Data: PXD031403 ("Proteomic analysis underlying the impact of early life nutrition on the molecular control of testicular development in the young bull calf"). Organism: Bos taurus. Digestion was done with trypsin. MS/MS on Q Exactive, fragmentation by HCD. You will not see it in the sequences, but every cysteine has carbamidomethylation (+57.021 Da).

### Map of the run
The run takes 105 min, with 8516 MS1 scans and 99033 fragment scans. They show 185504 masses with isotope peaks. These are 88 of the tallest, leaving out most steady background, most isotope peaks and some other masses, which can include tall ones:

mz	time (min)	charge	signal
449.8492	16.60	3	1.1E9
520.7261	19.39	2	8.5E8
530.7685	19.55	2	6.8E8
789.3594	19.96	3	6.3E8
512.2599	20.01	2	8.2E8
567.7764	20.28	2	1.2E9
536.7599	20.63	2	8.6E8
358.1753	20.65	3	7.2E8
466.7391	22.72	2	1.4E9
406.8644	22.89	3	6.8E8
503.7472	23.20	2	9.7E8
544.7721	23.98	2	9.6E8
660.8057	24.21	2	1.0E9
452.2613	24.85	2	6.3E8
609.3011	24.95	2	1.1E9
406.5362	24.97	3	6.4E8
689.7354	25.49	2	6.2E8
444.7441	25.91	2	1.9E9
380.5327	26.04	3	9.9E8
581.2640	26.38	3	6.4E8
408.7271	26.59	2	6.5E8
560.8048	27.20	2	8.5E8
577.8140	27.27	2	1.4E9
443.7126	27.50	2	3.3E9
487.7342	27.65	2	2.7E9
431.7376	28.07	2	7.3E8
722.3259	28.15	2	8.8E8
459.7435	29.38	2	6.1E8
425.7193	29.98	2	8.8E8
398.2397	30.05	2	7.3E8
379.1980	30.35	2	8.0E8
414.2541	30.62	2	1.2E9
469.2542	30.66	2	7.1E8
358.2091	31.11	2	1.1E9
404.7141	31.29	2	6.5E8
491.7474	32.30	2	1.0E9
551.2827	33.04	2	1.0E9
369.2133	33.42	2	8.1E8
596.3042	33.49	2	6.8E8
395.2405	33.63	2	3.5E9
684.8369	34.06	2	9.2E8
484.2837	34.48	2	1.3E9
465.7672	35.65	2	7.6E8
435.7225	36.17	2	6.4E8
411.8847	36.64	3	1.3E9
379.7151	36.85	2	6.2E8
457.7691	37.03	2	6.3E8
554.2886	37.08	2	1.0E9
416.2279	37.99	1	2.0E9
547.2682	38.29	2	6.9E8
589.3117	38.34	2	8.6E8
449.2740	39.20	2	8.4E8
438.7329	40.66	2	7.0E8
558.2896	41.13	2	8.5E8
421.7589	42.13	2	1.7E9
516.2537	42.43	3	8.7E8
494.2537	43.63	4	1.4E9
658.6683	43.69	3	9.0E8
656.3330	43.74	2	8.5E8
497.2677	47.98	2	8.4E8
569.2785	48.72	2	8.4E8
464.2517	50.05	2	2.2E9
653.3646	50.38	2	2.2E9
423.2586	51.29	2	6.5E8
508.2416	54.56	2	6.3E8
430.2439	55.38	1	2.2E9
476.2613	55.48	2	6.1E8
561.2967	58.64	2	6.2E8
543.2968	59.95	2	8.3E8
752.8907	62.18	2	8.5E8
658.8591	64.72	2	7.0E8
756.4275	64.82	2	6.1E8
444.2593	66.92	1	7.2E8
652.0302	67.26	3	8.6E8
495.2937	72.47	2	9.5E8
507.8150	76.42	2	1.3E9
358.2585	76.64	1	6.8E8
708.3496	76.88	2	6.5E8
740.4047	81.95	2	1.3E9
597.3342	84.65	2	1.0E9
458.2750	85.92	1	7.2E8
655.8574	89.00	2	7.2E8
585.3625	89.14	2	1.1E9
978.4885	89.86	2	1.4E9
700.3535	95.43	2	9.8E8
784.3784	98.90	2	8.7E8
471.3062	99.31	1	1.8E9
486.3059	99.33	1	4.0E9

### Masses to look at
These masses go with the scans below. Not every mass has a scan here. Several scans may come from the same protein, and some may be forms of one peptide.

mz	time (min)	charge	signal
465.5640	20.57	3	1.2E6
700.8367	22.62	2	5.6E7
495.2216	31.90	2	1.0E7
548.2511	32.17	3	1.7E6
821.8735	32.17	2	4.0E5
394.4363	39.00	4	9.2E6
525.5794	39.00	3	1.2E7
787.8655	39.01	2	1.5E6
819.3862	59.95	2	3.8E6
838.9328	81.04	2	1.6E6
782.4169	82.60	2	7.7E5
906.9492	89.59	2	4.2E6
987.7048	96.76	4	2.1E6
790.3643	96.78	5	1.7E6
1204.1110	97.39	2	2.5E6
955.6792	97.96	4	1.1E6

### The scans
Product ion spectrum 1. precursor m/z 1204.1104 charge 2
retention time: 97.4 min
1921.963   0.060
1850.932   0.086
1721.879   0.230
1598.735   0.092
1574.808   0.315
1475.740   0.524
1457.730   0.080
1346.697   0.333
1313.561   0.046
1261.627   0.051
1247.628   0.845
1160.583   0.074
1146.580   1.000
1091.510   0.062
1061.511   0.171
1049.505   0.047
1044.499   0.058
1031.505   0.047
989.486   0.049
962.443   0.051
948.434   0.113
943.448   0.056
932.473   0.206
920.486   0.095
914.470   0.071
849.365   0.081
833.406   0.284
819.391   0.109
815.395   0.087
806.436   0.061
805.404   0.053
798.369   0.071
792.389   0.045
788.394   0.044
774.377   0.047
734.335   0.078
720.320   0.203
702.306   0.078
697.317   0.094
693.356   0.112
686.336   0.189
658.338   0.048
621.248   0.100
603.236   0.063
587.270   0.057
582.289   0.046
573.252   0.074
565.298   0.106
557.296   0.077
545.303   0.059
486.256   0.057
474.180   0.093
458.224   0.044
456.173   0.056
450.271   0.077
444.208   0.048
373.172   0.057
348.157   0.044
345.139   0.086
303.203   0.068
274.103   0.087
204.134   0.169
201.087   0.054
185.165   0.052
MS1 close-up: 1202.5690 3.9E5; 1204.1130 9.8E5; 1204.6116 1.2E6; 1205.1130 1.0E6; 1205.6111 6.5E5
Assigned peaks: 204.134 is y(2) +GK; 303.203 is y(3) +V; 450.271 is y(4) +F; 565.298 is y(5) +D; 693.356 is y(6) +Q; 806.436 is y(7) +L; 920.486 is y(8) +N; 1146.580 is y(10) +PE; 1247.628 is y(11) +T; 1346.697 is y(12) +V; 1475.740 is y(13) +E; 1574.808 is y(14) +V; 1721.879 is y(15) +F; 1850.932 is y(16) +E; 1921.963 is y(17) +A; 486.256 is b(5); 557.296 is b(6) +A; 686.336 is b(7) +E; 833.406 is b(8) +F; 932.473 is b(9) +V; 1061.511 is b(10) +E; 1160.583 is b(11) +V; 1261.627 is b(12) +T; 1457.730 is y(13)-H2O; 815.395 is b(8)-H2O; 914.470 is b(9)-H2O; 185.165 is a(2); 658.338 is a(7); 201.087 is internal EA; 274.103 is internal SGE; 345.139 is internal SGEA; 348.157 is internal AEF; 373.172 is internal VSGE; 582.289 is internal PENLQ; 697.317 is internal PENLQD
Best candidate: IVSGEAEFVEVTPENLQDFVGK (prob. 99%)
Source protein: Lon protease homolog, mitochondrial (LONP1, Q59HJ6)

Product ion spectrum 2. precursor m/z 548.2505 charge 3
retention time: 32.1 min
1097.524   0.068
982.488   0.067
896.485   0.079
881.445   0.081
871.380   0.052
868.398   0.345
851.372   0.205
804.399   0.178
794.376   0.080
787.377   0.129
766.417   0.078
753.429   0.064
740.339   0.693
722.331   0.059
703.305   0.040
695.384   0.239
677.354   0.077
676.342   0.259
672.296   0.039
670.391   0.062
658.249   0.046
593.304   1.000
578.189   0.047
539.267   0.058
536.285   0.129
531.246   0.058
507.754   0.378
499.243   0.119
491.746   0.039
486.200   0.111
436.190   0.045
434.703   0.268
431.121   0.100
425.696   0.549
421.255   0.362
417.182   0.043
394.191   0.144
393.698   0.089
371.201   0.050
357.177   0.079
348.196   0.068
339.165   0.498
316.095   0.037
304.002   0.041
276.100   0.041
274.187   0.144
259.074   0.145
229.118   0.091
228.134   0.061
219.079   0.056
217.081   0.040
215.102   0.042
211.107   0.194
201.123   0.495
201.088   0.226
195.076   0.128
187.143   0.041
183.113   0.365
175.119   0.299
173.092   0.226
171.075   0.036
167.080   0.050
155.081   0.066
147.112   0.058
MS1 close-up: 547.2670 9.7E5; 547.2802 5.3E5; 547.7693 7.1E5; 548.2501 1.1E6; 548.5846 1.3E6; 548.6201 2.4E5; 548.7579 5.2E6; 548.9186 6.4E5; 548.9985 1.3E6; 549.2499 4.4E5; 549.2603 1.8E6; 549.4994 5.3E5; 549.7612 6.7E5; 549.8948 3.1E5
Assigned peaks: 147.112 is y(1) +K; 371.201 is y(3) +SH; 695.384 is y(6) +PQV; 348.196 is y(6)(2+); 766.417 is y(7) +A; 881.445 is y(8) +D; 982.488 is y(9) +T; 491.746 is y(9)(2+); 1097.524 is y(10) +D; 672.296 is y(12)(2+) +DM; 201.088 is b(2) +AE; 173.092 is a(2)
Best candidate: AEVDMDTDAPQVSHK (prob. 90%)
Source protein: Cytoplasmic dynein 1 heavy chain 1 (DYNC1H1, E1BDX8)

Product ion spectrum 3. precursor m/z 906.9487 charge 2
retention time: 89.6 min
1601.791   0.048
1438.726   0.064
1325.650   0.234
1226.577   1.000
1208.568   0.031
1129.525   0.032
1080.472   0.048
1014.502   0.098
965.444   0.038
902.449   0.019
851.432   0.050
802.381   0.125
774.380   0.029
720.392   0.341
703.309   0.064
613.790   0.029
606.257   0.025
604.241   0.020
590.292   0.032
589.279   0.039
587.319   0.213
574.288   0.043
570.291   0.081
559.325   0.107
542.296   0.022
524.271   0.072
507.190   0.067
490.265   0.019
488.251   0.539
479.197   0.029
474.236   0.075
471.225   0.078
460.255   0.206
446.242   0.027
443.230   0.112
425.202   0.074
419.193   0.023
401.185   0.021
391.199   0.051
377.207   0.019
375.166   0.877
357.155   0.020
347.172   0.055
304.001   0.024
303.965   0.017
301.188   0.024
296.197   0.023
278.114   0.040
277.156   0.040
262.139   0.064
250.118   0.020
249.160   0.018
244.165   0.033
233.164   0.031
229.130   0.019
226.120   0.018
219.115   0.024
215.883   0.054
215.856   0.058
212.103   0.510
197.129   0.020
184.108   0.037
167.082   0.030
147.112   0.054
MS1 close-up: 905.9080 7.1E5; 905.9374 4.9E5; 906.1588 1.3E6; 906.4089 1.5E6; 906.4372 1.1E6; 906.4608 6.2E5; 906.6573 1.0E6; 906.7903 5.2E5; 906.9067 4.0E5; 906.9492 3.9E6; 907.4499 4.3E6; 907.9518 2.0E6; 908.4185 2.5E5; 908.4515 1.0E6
Assigned peaks: 147.112 is y(1) +K; 262.139 is y(2) +D; 425.202 is y(3) +Y; 524.271 is y(4) +V; 720.392 is y(6) +PV; 851.432 is y(7) +M; 1014.502 is y(8) +Y; 1129.525 is y(9) +D; 1226.577 is y(10) +P; 613.790 is y(10)(2+); 1325.650 is y(11) +V; 1438.726 is y(12) +I; 1601.791 is y(13) +Y; 212.103 is b(2) +PN; 375.166 is b(3) +Y; 488.251 is b(4) +I; 587.319 is b(5) +V; 1208.568 is y(10)-H2O; 357.155 is b(3)-H2O; 471.225 is b(4)-NH3; 570.291 is b(5)-NH3; 184.108 is a(2); 347.172 is a(3); 460.255 is a(4); 559.325 is a(5); 197.129 is internal VP; 249.160 is internal YI-CO; 250.118 is internal NY-CO; 277.156 is internal YI; 278.114 is internal NY; 296.197 is internal PVV; 391.199 is internal NYI; 490.265 is internal NYIV; 507.190 is internal PDYM; 574.288 is internal PVVYD; 604.241 is internal PDYMP; 703.309 is internal PDYMPV
Best candidate: PNYIVPDYMPVVYDK (prob. 99%)
Source protein: Cytoplasmic dynein 1 heavy chain 1 (DYNC1H1, E1BDX8)

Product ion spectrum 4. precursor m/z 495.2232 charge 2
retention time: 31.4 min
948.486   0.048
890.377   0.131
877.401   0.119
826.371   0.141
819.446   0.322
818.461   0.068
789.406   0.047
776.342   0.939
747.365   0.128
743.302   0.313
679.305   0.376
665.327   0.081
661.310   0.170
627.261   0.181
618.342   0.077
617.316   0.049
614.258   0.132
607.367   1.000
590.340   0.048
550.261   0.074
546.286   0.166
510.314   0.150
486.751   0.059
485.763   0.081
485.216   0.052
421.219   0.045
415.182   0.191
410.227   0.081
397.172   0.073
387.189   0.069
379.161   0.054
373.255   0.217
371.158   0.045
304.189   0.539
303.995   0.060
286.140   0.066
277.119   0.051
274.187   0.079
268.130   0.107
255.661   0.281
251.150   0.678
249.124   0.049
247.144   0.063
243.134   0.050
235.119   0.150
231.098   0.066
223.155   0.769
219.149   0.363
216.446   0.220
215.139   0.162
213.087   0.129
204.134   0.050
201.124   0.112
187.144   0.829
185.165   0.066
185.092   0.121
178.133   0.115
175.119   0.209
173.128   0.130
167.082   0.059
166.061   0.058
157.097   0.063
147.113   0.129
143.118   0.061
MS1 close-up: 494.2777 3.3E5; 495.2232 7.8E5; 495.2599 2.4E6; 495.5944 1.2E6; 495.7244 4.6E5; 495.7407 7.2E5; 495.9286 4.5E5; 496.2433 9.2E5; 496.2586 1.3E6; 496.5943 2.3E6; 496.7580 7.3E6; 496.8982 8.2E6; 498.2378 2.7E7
Assigned peaks: 175.119 is y(1) +R; 485.216 is y(3) +YM[+15.9949]; 614.258 is y(4) +E; 743.302 is y(5) +E; 890.377 is y(6) +F; 247.144 is b(2) +VF; 421.219 is y(3)-CH4SO; 550.261 is y(4)-CH4SO; 679.305 is y(5)-CH4SO; 826.371 is y(6)-CH4SO; 219.149 is a(2)
Best candidate: VFEEYM[+15.9949]R (prob. 90%)
Source protein: Thioredoxin reductase-like selenoprotein T (SELENOT, A6QP01)

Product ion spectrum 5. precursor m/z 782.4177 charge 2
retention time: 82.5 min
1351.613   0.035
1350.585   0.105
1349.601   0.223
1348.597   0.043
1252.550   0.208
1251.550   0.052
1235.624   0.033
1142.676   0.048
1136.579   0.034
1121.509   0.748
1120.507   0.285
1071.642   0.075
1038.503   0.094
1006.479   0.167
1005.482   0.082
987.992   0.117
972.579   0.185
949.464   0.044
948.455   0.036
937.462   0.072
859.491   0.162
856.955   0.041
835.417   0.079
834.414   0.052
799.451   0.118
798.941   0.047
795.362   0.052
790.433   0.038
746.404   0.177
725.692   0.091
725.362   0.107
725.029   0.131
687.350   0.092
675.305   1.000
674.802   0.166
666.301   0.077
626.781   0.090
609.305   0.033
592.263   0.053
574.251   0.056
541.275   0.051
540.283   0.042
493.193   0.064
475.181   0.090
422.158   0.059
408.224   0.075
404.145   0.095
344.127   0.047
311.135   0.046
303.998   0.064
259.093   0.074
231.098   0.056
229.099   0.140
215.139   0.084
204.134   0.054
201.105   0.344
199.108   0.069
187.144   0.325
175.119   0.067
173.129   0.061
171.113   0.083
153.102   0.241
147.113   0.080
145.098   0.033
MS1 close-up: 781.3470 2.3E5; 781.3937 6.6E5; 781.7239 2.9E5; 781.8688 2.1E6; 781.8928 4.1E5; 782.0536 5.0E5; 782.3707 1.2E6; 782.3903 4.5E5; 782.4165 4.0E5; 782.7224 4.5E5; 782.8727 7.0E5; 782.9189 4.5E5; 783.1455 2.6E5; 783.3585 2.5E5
Assigned peaks: 147.113 is y(1) +K; 746.404 is y(7); 859.491 is y(8) +I; 972.579 is y(9) +L; 1071.642 is y(10) +V; 1142.676 is y(11) +A; 259.093 is b(2) +EE; 422.158 is b(3) +Y; 493.193 is b(4) +A; 592.263 is b(5) +V; 404.145 is b(3)-H2O; 475.181 is b(4)-H2O; 574.251 is b(5)-H2O; 231.098 is a(2)
Best candidate: EEYAVLISEAQAIK (prob. 99%)
Source protein: Cytoplasmic dynein 1 heavy chain 1 (DYNC1H1, E1BDX8)

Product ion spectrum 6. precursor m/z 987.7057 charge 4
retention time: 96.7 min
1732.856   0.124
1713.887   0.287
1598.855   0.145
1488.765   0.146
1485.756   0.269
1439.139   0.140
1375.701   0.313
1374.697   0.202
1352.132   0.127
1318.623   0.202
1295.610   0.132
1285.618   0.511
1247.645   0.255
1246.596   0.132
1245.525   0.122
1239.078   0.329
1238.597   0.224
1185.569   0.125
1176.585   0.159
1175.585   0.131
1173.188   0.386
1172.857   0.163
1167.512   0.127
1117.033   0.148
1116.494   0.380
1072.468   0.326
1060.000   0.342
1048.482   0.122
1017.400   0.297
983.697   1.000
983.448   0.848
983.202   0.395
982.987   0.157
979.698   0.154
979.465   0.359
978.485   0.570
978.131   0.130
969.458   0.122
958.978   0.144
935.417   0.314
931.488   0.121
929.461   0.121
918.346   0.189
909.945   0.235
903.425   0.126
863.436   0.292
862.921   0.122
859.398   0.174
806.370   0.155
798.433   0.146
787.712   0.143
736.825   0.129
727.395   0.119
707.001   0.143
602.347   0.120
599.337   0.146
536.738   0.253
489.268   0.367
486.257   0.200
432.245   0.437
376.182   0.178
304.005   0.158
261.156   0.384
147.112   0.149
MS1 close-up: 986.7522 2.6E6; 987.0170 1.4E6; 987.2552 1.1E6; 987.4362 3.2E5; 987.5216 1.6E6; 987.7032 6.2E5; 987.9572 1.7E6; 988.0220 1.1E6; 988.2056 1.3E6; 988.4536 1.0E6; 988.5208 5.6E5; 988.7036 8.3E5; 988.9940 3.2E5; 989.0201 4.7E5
Assigned peaks: 147.112 is y(1) +K; 432.245 is y(4) +LGD; 806.370 is y(7) +MQD; 935.417 is y(8) +E; 1072.468 is y(9) +H; 536.738 is y(9)(2+); 1185.569 is y(10) +I; 859.398 is y(15)(2+); 909.945 is y(16)(2+) +T; 978.485 is y(17)(2+) +H; 1060.000 is y(18)(2+) +Y; 707.001 is y(18)(3+); 787.712 is y(20)(3+) +EI; 1238.597 is y(21)(2+) +D; 1352.132 is y(23)(2+) +NL; 918.346 is b(8); 1017.400 is b(9) +V; 1116.494 is b(10) +V; 1245.525 is b(11) +E; 736.825 is b(13)(2+) +NL; 1172.857 is b(30)(3+); 1295.610 is y(11)-H2O; 969.458 is y(17)-H2O(2+); 983.202 is parent-H2O(4+); 983.448 is parent-NH3(4+); 983.697 is parent-NH3(4+)+i; 1173.188 is b(30)(3+)+i
Best candidate: KDDNNESDVVENLDEIYHTGTFVQIHEMQDLGDK (prob. 90%)
Source protein: Lon protease homolog, mitochondrial (LONP1, Q59HJ6)
Apparently also in the isolation window: KIEDLGAAMEEALILDNK, charge 2, m/z 987.02; its peaks: 261.156 is y(2); 376.182 is y(3); 486.257 is b(4); 489.268 is y(4); 599.337 is b(5); 602.347 is y(5); 727.395 is b(7); 798.433 is b(8); 1374.697 is y(13)

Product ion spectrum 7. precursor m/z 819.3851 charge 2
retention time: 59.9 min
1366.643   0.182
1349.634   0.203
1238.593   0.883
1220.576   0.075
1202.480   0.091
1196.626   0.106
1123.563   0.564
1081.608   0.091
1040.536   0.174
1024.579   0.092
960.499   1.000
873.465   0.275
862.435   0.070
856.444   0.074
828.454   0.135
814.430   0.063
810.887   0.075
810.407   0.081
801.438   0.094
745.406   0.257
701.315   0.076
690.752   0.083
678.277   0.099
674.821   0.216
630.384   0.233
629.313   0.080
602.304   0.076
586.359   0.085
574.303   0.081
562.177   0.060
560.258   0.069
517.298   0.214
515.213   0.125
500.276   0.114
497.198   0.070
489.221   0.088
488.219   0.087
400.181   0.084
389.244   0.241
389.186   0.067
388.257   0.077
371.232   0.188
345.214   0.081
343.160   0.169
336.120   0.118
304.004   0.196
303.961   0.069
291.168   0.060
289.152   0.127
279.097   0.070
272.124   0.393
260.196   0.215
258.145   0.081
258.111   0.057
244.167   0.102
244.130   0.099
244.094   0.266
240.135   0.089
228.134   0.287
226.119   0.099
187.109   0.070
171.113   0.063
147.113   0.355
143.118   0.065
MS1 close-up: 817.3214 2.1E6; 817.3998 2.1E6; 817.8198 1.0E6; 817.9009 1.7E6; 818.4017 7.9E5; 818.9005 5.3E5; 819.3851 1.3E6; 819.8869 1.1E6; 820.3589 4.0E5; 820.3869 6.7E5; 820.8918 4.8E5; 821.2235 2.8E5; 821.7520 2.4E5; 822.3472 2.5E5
Assigned peaks: 147.113 is y(1) +K; 260.196 is y(2) +I; 389.244 is y(3) +E; 517.298 is y(4) +Q; 630.384 is y(5) +L; 745.406 is y(6) +D; 873.465 is y(7) +Q; 960.499 is y(8) +S; 1123.563 is y(9) +Y; 1238.593 is y(10) +D; 1366.643 is y(11) +Q; 272.124 is b(3) +GDV; 400.181 is b(4) +Q; 515.213 is b(5) +D; 678.277 is b(6) +Y; 371.232 is y(3)-H2O; 500.276 is y(4)-NH3; 856.444 is y(7)-NH3; 1220.576 is y(10)-H2O; 1349.634 is y(11)-NH3; 674.821 is y(11)-H2O(2+); 497.198 is b(5)-H2O; 244.130 is a(3); 810.887 is parent-NH3(2+); 228.134 is internal VQ; 244.094 is internal QD; 258.111 is internal QE; 279.097 is internal DY; 343.160 is internal DVQ
Best candidate: GDVQDYSQDLQEIK (prob. 99%)
Source protein: Mitochondrial proton/calcium exchanger protein (LETM1, Q0VCA3)

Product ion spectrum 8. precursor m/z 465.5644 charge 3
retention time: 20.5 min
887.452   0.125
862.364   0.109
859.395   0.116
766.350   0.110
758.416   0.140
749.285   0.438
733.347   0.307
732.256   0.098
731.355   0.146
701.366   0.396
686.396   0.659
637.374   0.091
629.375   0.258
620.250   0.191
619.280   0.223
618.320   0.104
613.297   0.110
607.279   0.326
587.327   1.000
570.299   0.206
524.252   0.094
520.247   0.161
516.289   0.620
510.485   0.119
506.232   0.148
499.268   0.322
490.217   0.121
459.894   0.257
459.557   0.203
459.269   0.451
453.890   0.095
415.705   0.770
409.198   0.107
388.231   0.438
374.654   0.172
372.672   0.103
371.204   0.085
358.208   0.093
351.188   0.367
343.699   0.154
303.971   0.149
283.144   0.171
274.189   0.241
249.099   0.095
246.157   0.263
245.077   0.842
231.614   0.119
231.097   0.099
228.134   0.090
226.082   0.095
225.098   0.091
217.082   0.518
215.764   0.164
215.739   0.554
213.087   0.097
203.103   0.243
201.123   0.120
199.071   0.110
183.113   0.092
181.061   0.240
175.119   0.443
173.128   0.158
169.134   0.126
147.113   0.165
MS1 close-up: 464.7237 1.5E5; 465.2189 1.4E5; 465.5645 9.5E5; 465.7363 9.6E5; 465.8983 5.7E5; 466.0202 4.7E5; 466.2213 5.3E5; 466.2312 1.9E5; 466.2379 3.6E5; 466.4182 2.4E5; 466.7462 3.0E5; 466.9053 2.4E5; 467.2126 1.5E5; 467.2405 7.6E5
Assigned peaks: 175.119 is y(1) +R; 274.189 is y(2) +V; 388.231 is y(3) +N; 516.289 is y(4) +Q; 629.375 is y(5) +L; 758.416 is y(6) +E; 887.452 is y(7) +E; 371.204 is y(3)-NH3; 499.268 is y(4)-NH3; 225.098 is b(2)-H2O; 226.082 is b(2)-NH3; 490.217 is b(4)-H2O; 749.285 is b(6)-NH3; 374.654 is b(6)-H2O(2+); 862.364 is b(7)-NH3; 459.557 is parent-H2O(3+); 459.894 is parent-NH3(3+)
Best candidate: QNQHEELQNVR (prob. 99%)
Source protein: Atlastin GTPase 2 (ATL2, A0AAA9RX89)

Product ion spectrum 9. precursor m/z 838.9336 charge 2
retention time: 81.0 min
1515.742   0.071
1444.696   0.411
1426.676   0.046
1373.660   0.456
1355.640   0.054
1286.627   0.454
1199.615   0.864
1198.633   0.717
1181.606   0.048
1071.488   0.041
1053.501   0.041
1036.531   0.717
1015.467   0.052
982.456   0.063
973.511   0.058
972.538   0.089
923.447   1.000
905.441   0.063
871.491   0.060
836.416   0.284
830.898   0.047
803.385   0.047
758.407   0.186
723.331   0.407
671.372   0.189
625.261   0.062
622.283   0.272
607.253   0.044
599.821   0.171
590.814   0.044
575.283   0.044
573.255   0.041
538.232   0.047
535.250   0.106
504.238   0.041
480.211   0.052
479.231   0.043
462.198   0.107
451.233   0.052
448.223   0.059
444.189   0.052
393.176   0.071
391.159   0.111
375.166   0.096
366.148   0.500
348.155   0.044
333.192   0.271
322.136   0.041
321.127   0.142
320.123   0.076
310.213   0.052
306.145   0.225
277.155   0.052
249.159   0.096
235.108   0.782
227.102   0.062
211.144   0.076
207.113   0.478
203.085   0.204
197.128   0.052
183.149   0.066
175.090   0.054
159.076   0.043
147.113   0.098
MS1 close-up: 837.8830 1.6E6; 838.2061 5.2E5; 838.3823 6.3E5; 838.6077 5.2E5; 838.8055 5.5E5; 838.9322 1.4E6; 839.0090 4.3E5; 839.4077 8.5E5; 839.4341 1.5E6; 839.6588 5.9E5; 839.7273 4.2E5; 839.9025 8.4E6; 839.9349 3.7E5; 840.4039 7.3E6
Assigned peaks: 147.113 is y(1) +K; 671.372 is y(6); 758.407 is y(7) +S; 871.491 is y(8) +L; 972.538 is y(9) +T; 1198.633 is y(11) +PE; 599.821 is y(11)(2+); 203.085 is b(2) +AM; 366.148 is b(3) +Y; 479.231 is b(4) +L; 1181.606 is y(11)-NH3; 590.814 is y(11)-H2O(2+); 175.090 is a(2)
Best candidate: AMYLPETLSPADQLK (prob. 99%)
Source protein: Mitochondrial proton/calcium exchanger protein (LETM1, Q0VCA3)
Apparently also in the isolation window: YAASSYLSLTSSDWK, charge 2, m/z 839.90; its peaks: 235.108 is b(2); 306.145 is b(3); 333.192 is y(2); 393.176 is b(4); 448.223 is y(3); 480.211 is b(5); 535.250 is y(4); 622.283 is y(5); 723.331 is y(6); 836.416 is y(7); 923.447 is y(8); 1036.531 is y(9); 1286.627 is y(11); 1373.660 is y(12); 1444.696 is y(13); 1515.742 is y(14)

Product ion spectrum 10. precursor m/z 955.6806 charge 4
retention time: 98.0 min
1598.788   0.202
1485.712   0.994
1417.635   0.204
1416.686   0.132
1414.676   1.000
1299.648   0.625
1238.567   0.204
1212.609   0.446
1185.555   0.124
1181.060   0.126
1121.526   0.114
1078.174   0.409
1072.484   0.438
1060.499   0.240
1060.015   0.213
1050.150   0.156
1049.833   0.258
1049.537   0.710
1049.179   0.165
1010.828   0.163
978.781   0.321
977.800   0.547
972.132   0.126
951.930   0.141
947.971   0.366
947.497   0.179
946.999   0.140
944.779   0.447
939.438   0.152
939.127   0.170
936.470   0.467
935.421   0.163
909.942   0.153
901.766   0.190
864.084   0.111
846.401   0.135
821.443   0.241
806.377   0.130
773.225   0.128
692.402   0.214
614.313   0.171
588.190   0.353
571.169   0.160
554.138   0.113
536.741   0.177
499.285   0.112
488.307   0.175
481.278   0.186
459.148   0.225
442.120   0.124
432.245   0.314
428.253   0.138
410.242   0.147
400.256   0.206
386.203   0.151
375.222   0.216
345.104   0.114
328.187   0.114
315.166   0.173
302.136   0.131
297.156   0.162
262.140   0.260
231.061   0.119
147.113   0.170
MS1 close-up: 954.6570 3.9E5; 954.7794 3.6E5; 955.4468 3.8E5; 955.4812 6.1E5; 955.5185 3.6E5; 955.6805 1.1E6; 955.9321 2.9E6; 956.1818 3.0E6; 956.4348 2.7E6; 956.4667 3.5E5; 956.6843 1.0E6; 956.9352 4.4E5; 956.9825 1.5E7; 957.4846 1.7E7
Relative to scan 6, the neutral mass is about 128.10 Da lighter. Shared peaks include that scan's y(4), y(7), y(8), y(9), y(9)(2+), y(10), y(16)(2+) and y(18)(2+).
Assigned peaks: 147.113 is y(1) +K; 262.140 is y(2) +D; 432.245 is y(4) +LG; 806.377 is y(7) +MQD; 935.421 is y(8) +E; 1072.484 is y(9) +H; 536.741 is y(9)(2+); 1185.555 is y(10) +I; 909.942 is y(16)(2+); 1060.015 is y(18)(2+) +YH; 1181.060 is y(20)(2+) +EI; 1238.567 is y(21)(2+) +D; 901.766 is y(23)(3+) +NL; 1416.686 is y(24)(2+) +E; 944.779 is y(24)(3+); 977.800 is y(25)(3+) +V; 1010.828 is y(26)(3+) +V; 1049.179 is y(27)(3+) +D; 1078.174 is y(28)(3+) +S; 231.061 is b(2) +DD; 345.104 is b(3) +N; 459.148 is b(4) +N; 588.190 is b(5) +E; 302.136 is y(3)-NH3; 442.120 is b(4)-NH3; 571.169 is b(5)-NH3; 773.225 is b(7)-NH3; 328.187 is internal VVE
Best candidate: DDNNESDVVENLDEIYHTGTFVQIHEMQDLGDK (prob. 99%)
Source protein: Lon protease homolog, mitochondrial (LONP1, Q59HJ6)

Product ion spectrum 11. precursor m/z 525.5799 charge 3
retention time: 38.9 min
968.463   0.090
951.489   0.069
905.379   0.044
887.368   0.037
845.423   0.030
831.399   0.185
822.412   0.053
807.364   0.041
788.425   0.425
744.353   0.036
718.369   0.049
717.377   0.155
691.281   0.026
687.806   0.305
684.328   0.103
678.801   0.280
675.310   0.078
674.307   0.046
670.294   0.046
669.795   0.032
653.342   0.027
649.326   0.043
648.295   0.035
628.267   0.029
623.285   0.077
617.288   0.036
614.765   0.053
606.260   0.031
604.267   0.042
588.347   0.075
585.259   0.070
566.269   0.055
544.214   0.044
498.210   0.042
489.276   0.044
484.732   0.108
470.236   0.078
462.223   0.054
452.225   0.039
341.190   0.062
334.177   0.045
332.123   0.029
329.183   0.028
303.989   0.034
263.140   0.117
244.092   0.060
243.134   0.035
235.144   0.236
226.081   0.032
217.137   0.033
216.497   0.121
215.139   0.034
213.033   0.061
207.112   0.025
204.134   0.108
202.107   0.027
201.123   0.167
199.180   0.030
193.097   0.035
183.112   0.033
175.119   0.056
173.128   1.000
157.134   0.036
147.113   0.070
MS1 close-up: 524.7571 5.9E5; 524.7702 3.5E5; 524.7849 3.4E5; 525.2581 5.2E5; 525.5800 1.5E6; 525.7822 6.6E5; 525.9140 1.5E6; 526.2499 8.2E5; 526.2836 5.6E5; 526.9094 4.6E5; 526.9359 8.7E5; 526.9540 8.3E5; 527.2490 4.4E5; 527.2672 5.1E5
Assigned peaks: 147.113 is y(1) +K; 204.134 is y(2) +G; 341.190 is y(3) +H; 470.236 is y(4) +E; 585.259 is y(5) +D; 684.328 is y(6) +V; 831.399 is y(7) +F; 968.463 is y(8) +H; 484.732 is y(8)(2+); 566.269 is y(9)(2+) +Y; 623.285 is y(10)(2+) +N; 687.806 is y(11)(2+) +E; 744.353 is y(12)(2+) +L; 201.123 is b(2) +SL; 452.225 is y(4)-H2O; 678.801 is y(11)-H2O(2+); 183.112 is b(2)-H2O; 173.128 is a(2); 215.139 is internal LE-CO; 226.081 is internal EN-H2O; 243.134 is internal LE; 244.092 is internal EN; 544.214 is internal ENYH
Best candidate: SLENYHFVDEHGK (prob. 99%)
Source protein: Clathrin interactor 1 (CLINT1, A7Z035)
Apparently also in the isolation window: VYAEVNSLR, charge 2, m/z 525.78; its peaks: 175.119 is y(1); 263.140 is b(2); 334.177 is b(3); 489.276 is y(4); 588.347 is y(5); 788.425 is y(7); 951.489 is y(8)

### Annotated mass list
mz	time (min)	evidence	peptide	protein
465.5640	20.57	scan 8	QNQHEELQNVR	ATL2
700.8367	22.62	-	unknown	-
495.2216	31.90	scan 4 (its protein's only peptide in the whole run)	VFEEYM[+15.9949]R	SELENOT (rests on one peptide)
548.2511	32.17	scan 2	AEVDMDTDAPQVSHK	DYNC1H1
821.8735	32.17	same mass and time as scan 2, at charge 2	AEVDMDTDAPQVSHK	DYNC1H1
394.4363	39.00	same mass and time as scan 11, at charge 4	SLENYHFVDEHGK	CLINT1
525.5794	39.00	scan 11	SLENYHFVDEHGK	CLINT1
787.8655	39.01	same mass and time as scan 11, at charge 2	SLENYHFVDEHGK	CLINT1
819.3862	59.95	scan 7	GDVQDYSQDLQEIK	LETM1
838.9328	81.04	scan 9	AMYLPETLSPADQLK	LETM1
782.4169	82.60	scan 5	EEYAVLISEAQAIK	DYNC1H1
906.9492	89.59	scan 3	PNYIVPDYMPVVYDK	DYNC1H1
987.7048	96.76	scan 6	KDDNNESDVVENLDEIYHTGTFVQIHEMQDLGDK	LONP1
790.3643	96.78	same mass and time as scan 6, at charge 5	KDDNNESDVVENLDEIYHTGTFVQIHEMQDLGDK	LONP1
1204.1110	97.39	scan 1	IVSGEAEFVEVTPENLQDFVGK	LONP1
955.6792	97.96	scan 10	DDNNESDVVENLDEIYHTGTFVQIHEMQDLGDK	LONP1

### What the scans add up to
- Scans 1, 6 and 10: 3 peptides of Lon protease homolog, mitochondrial (LONP1, Q59HJ6). These scans cover residues 171-204 and 728-749 of its 961 residues.
- Scans 2, 3 and 5: 3 peptides of Cytoplasmic dynein 1 heavy chain 1 (DYNC1H1, E1BDX8). These scans cover residues 933-947, 3143-3157 and 3474-3487 of its 4671 residues.
- Scans 7 and 9: 2 peptides of Mitochondrial proton/calcium exchanger protein (LETM1, Q0VCA3). These scans cover residues 406-420 and 566-579 of its 732 residues.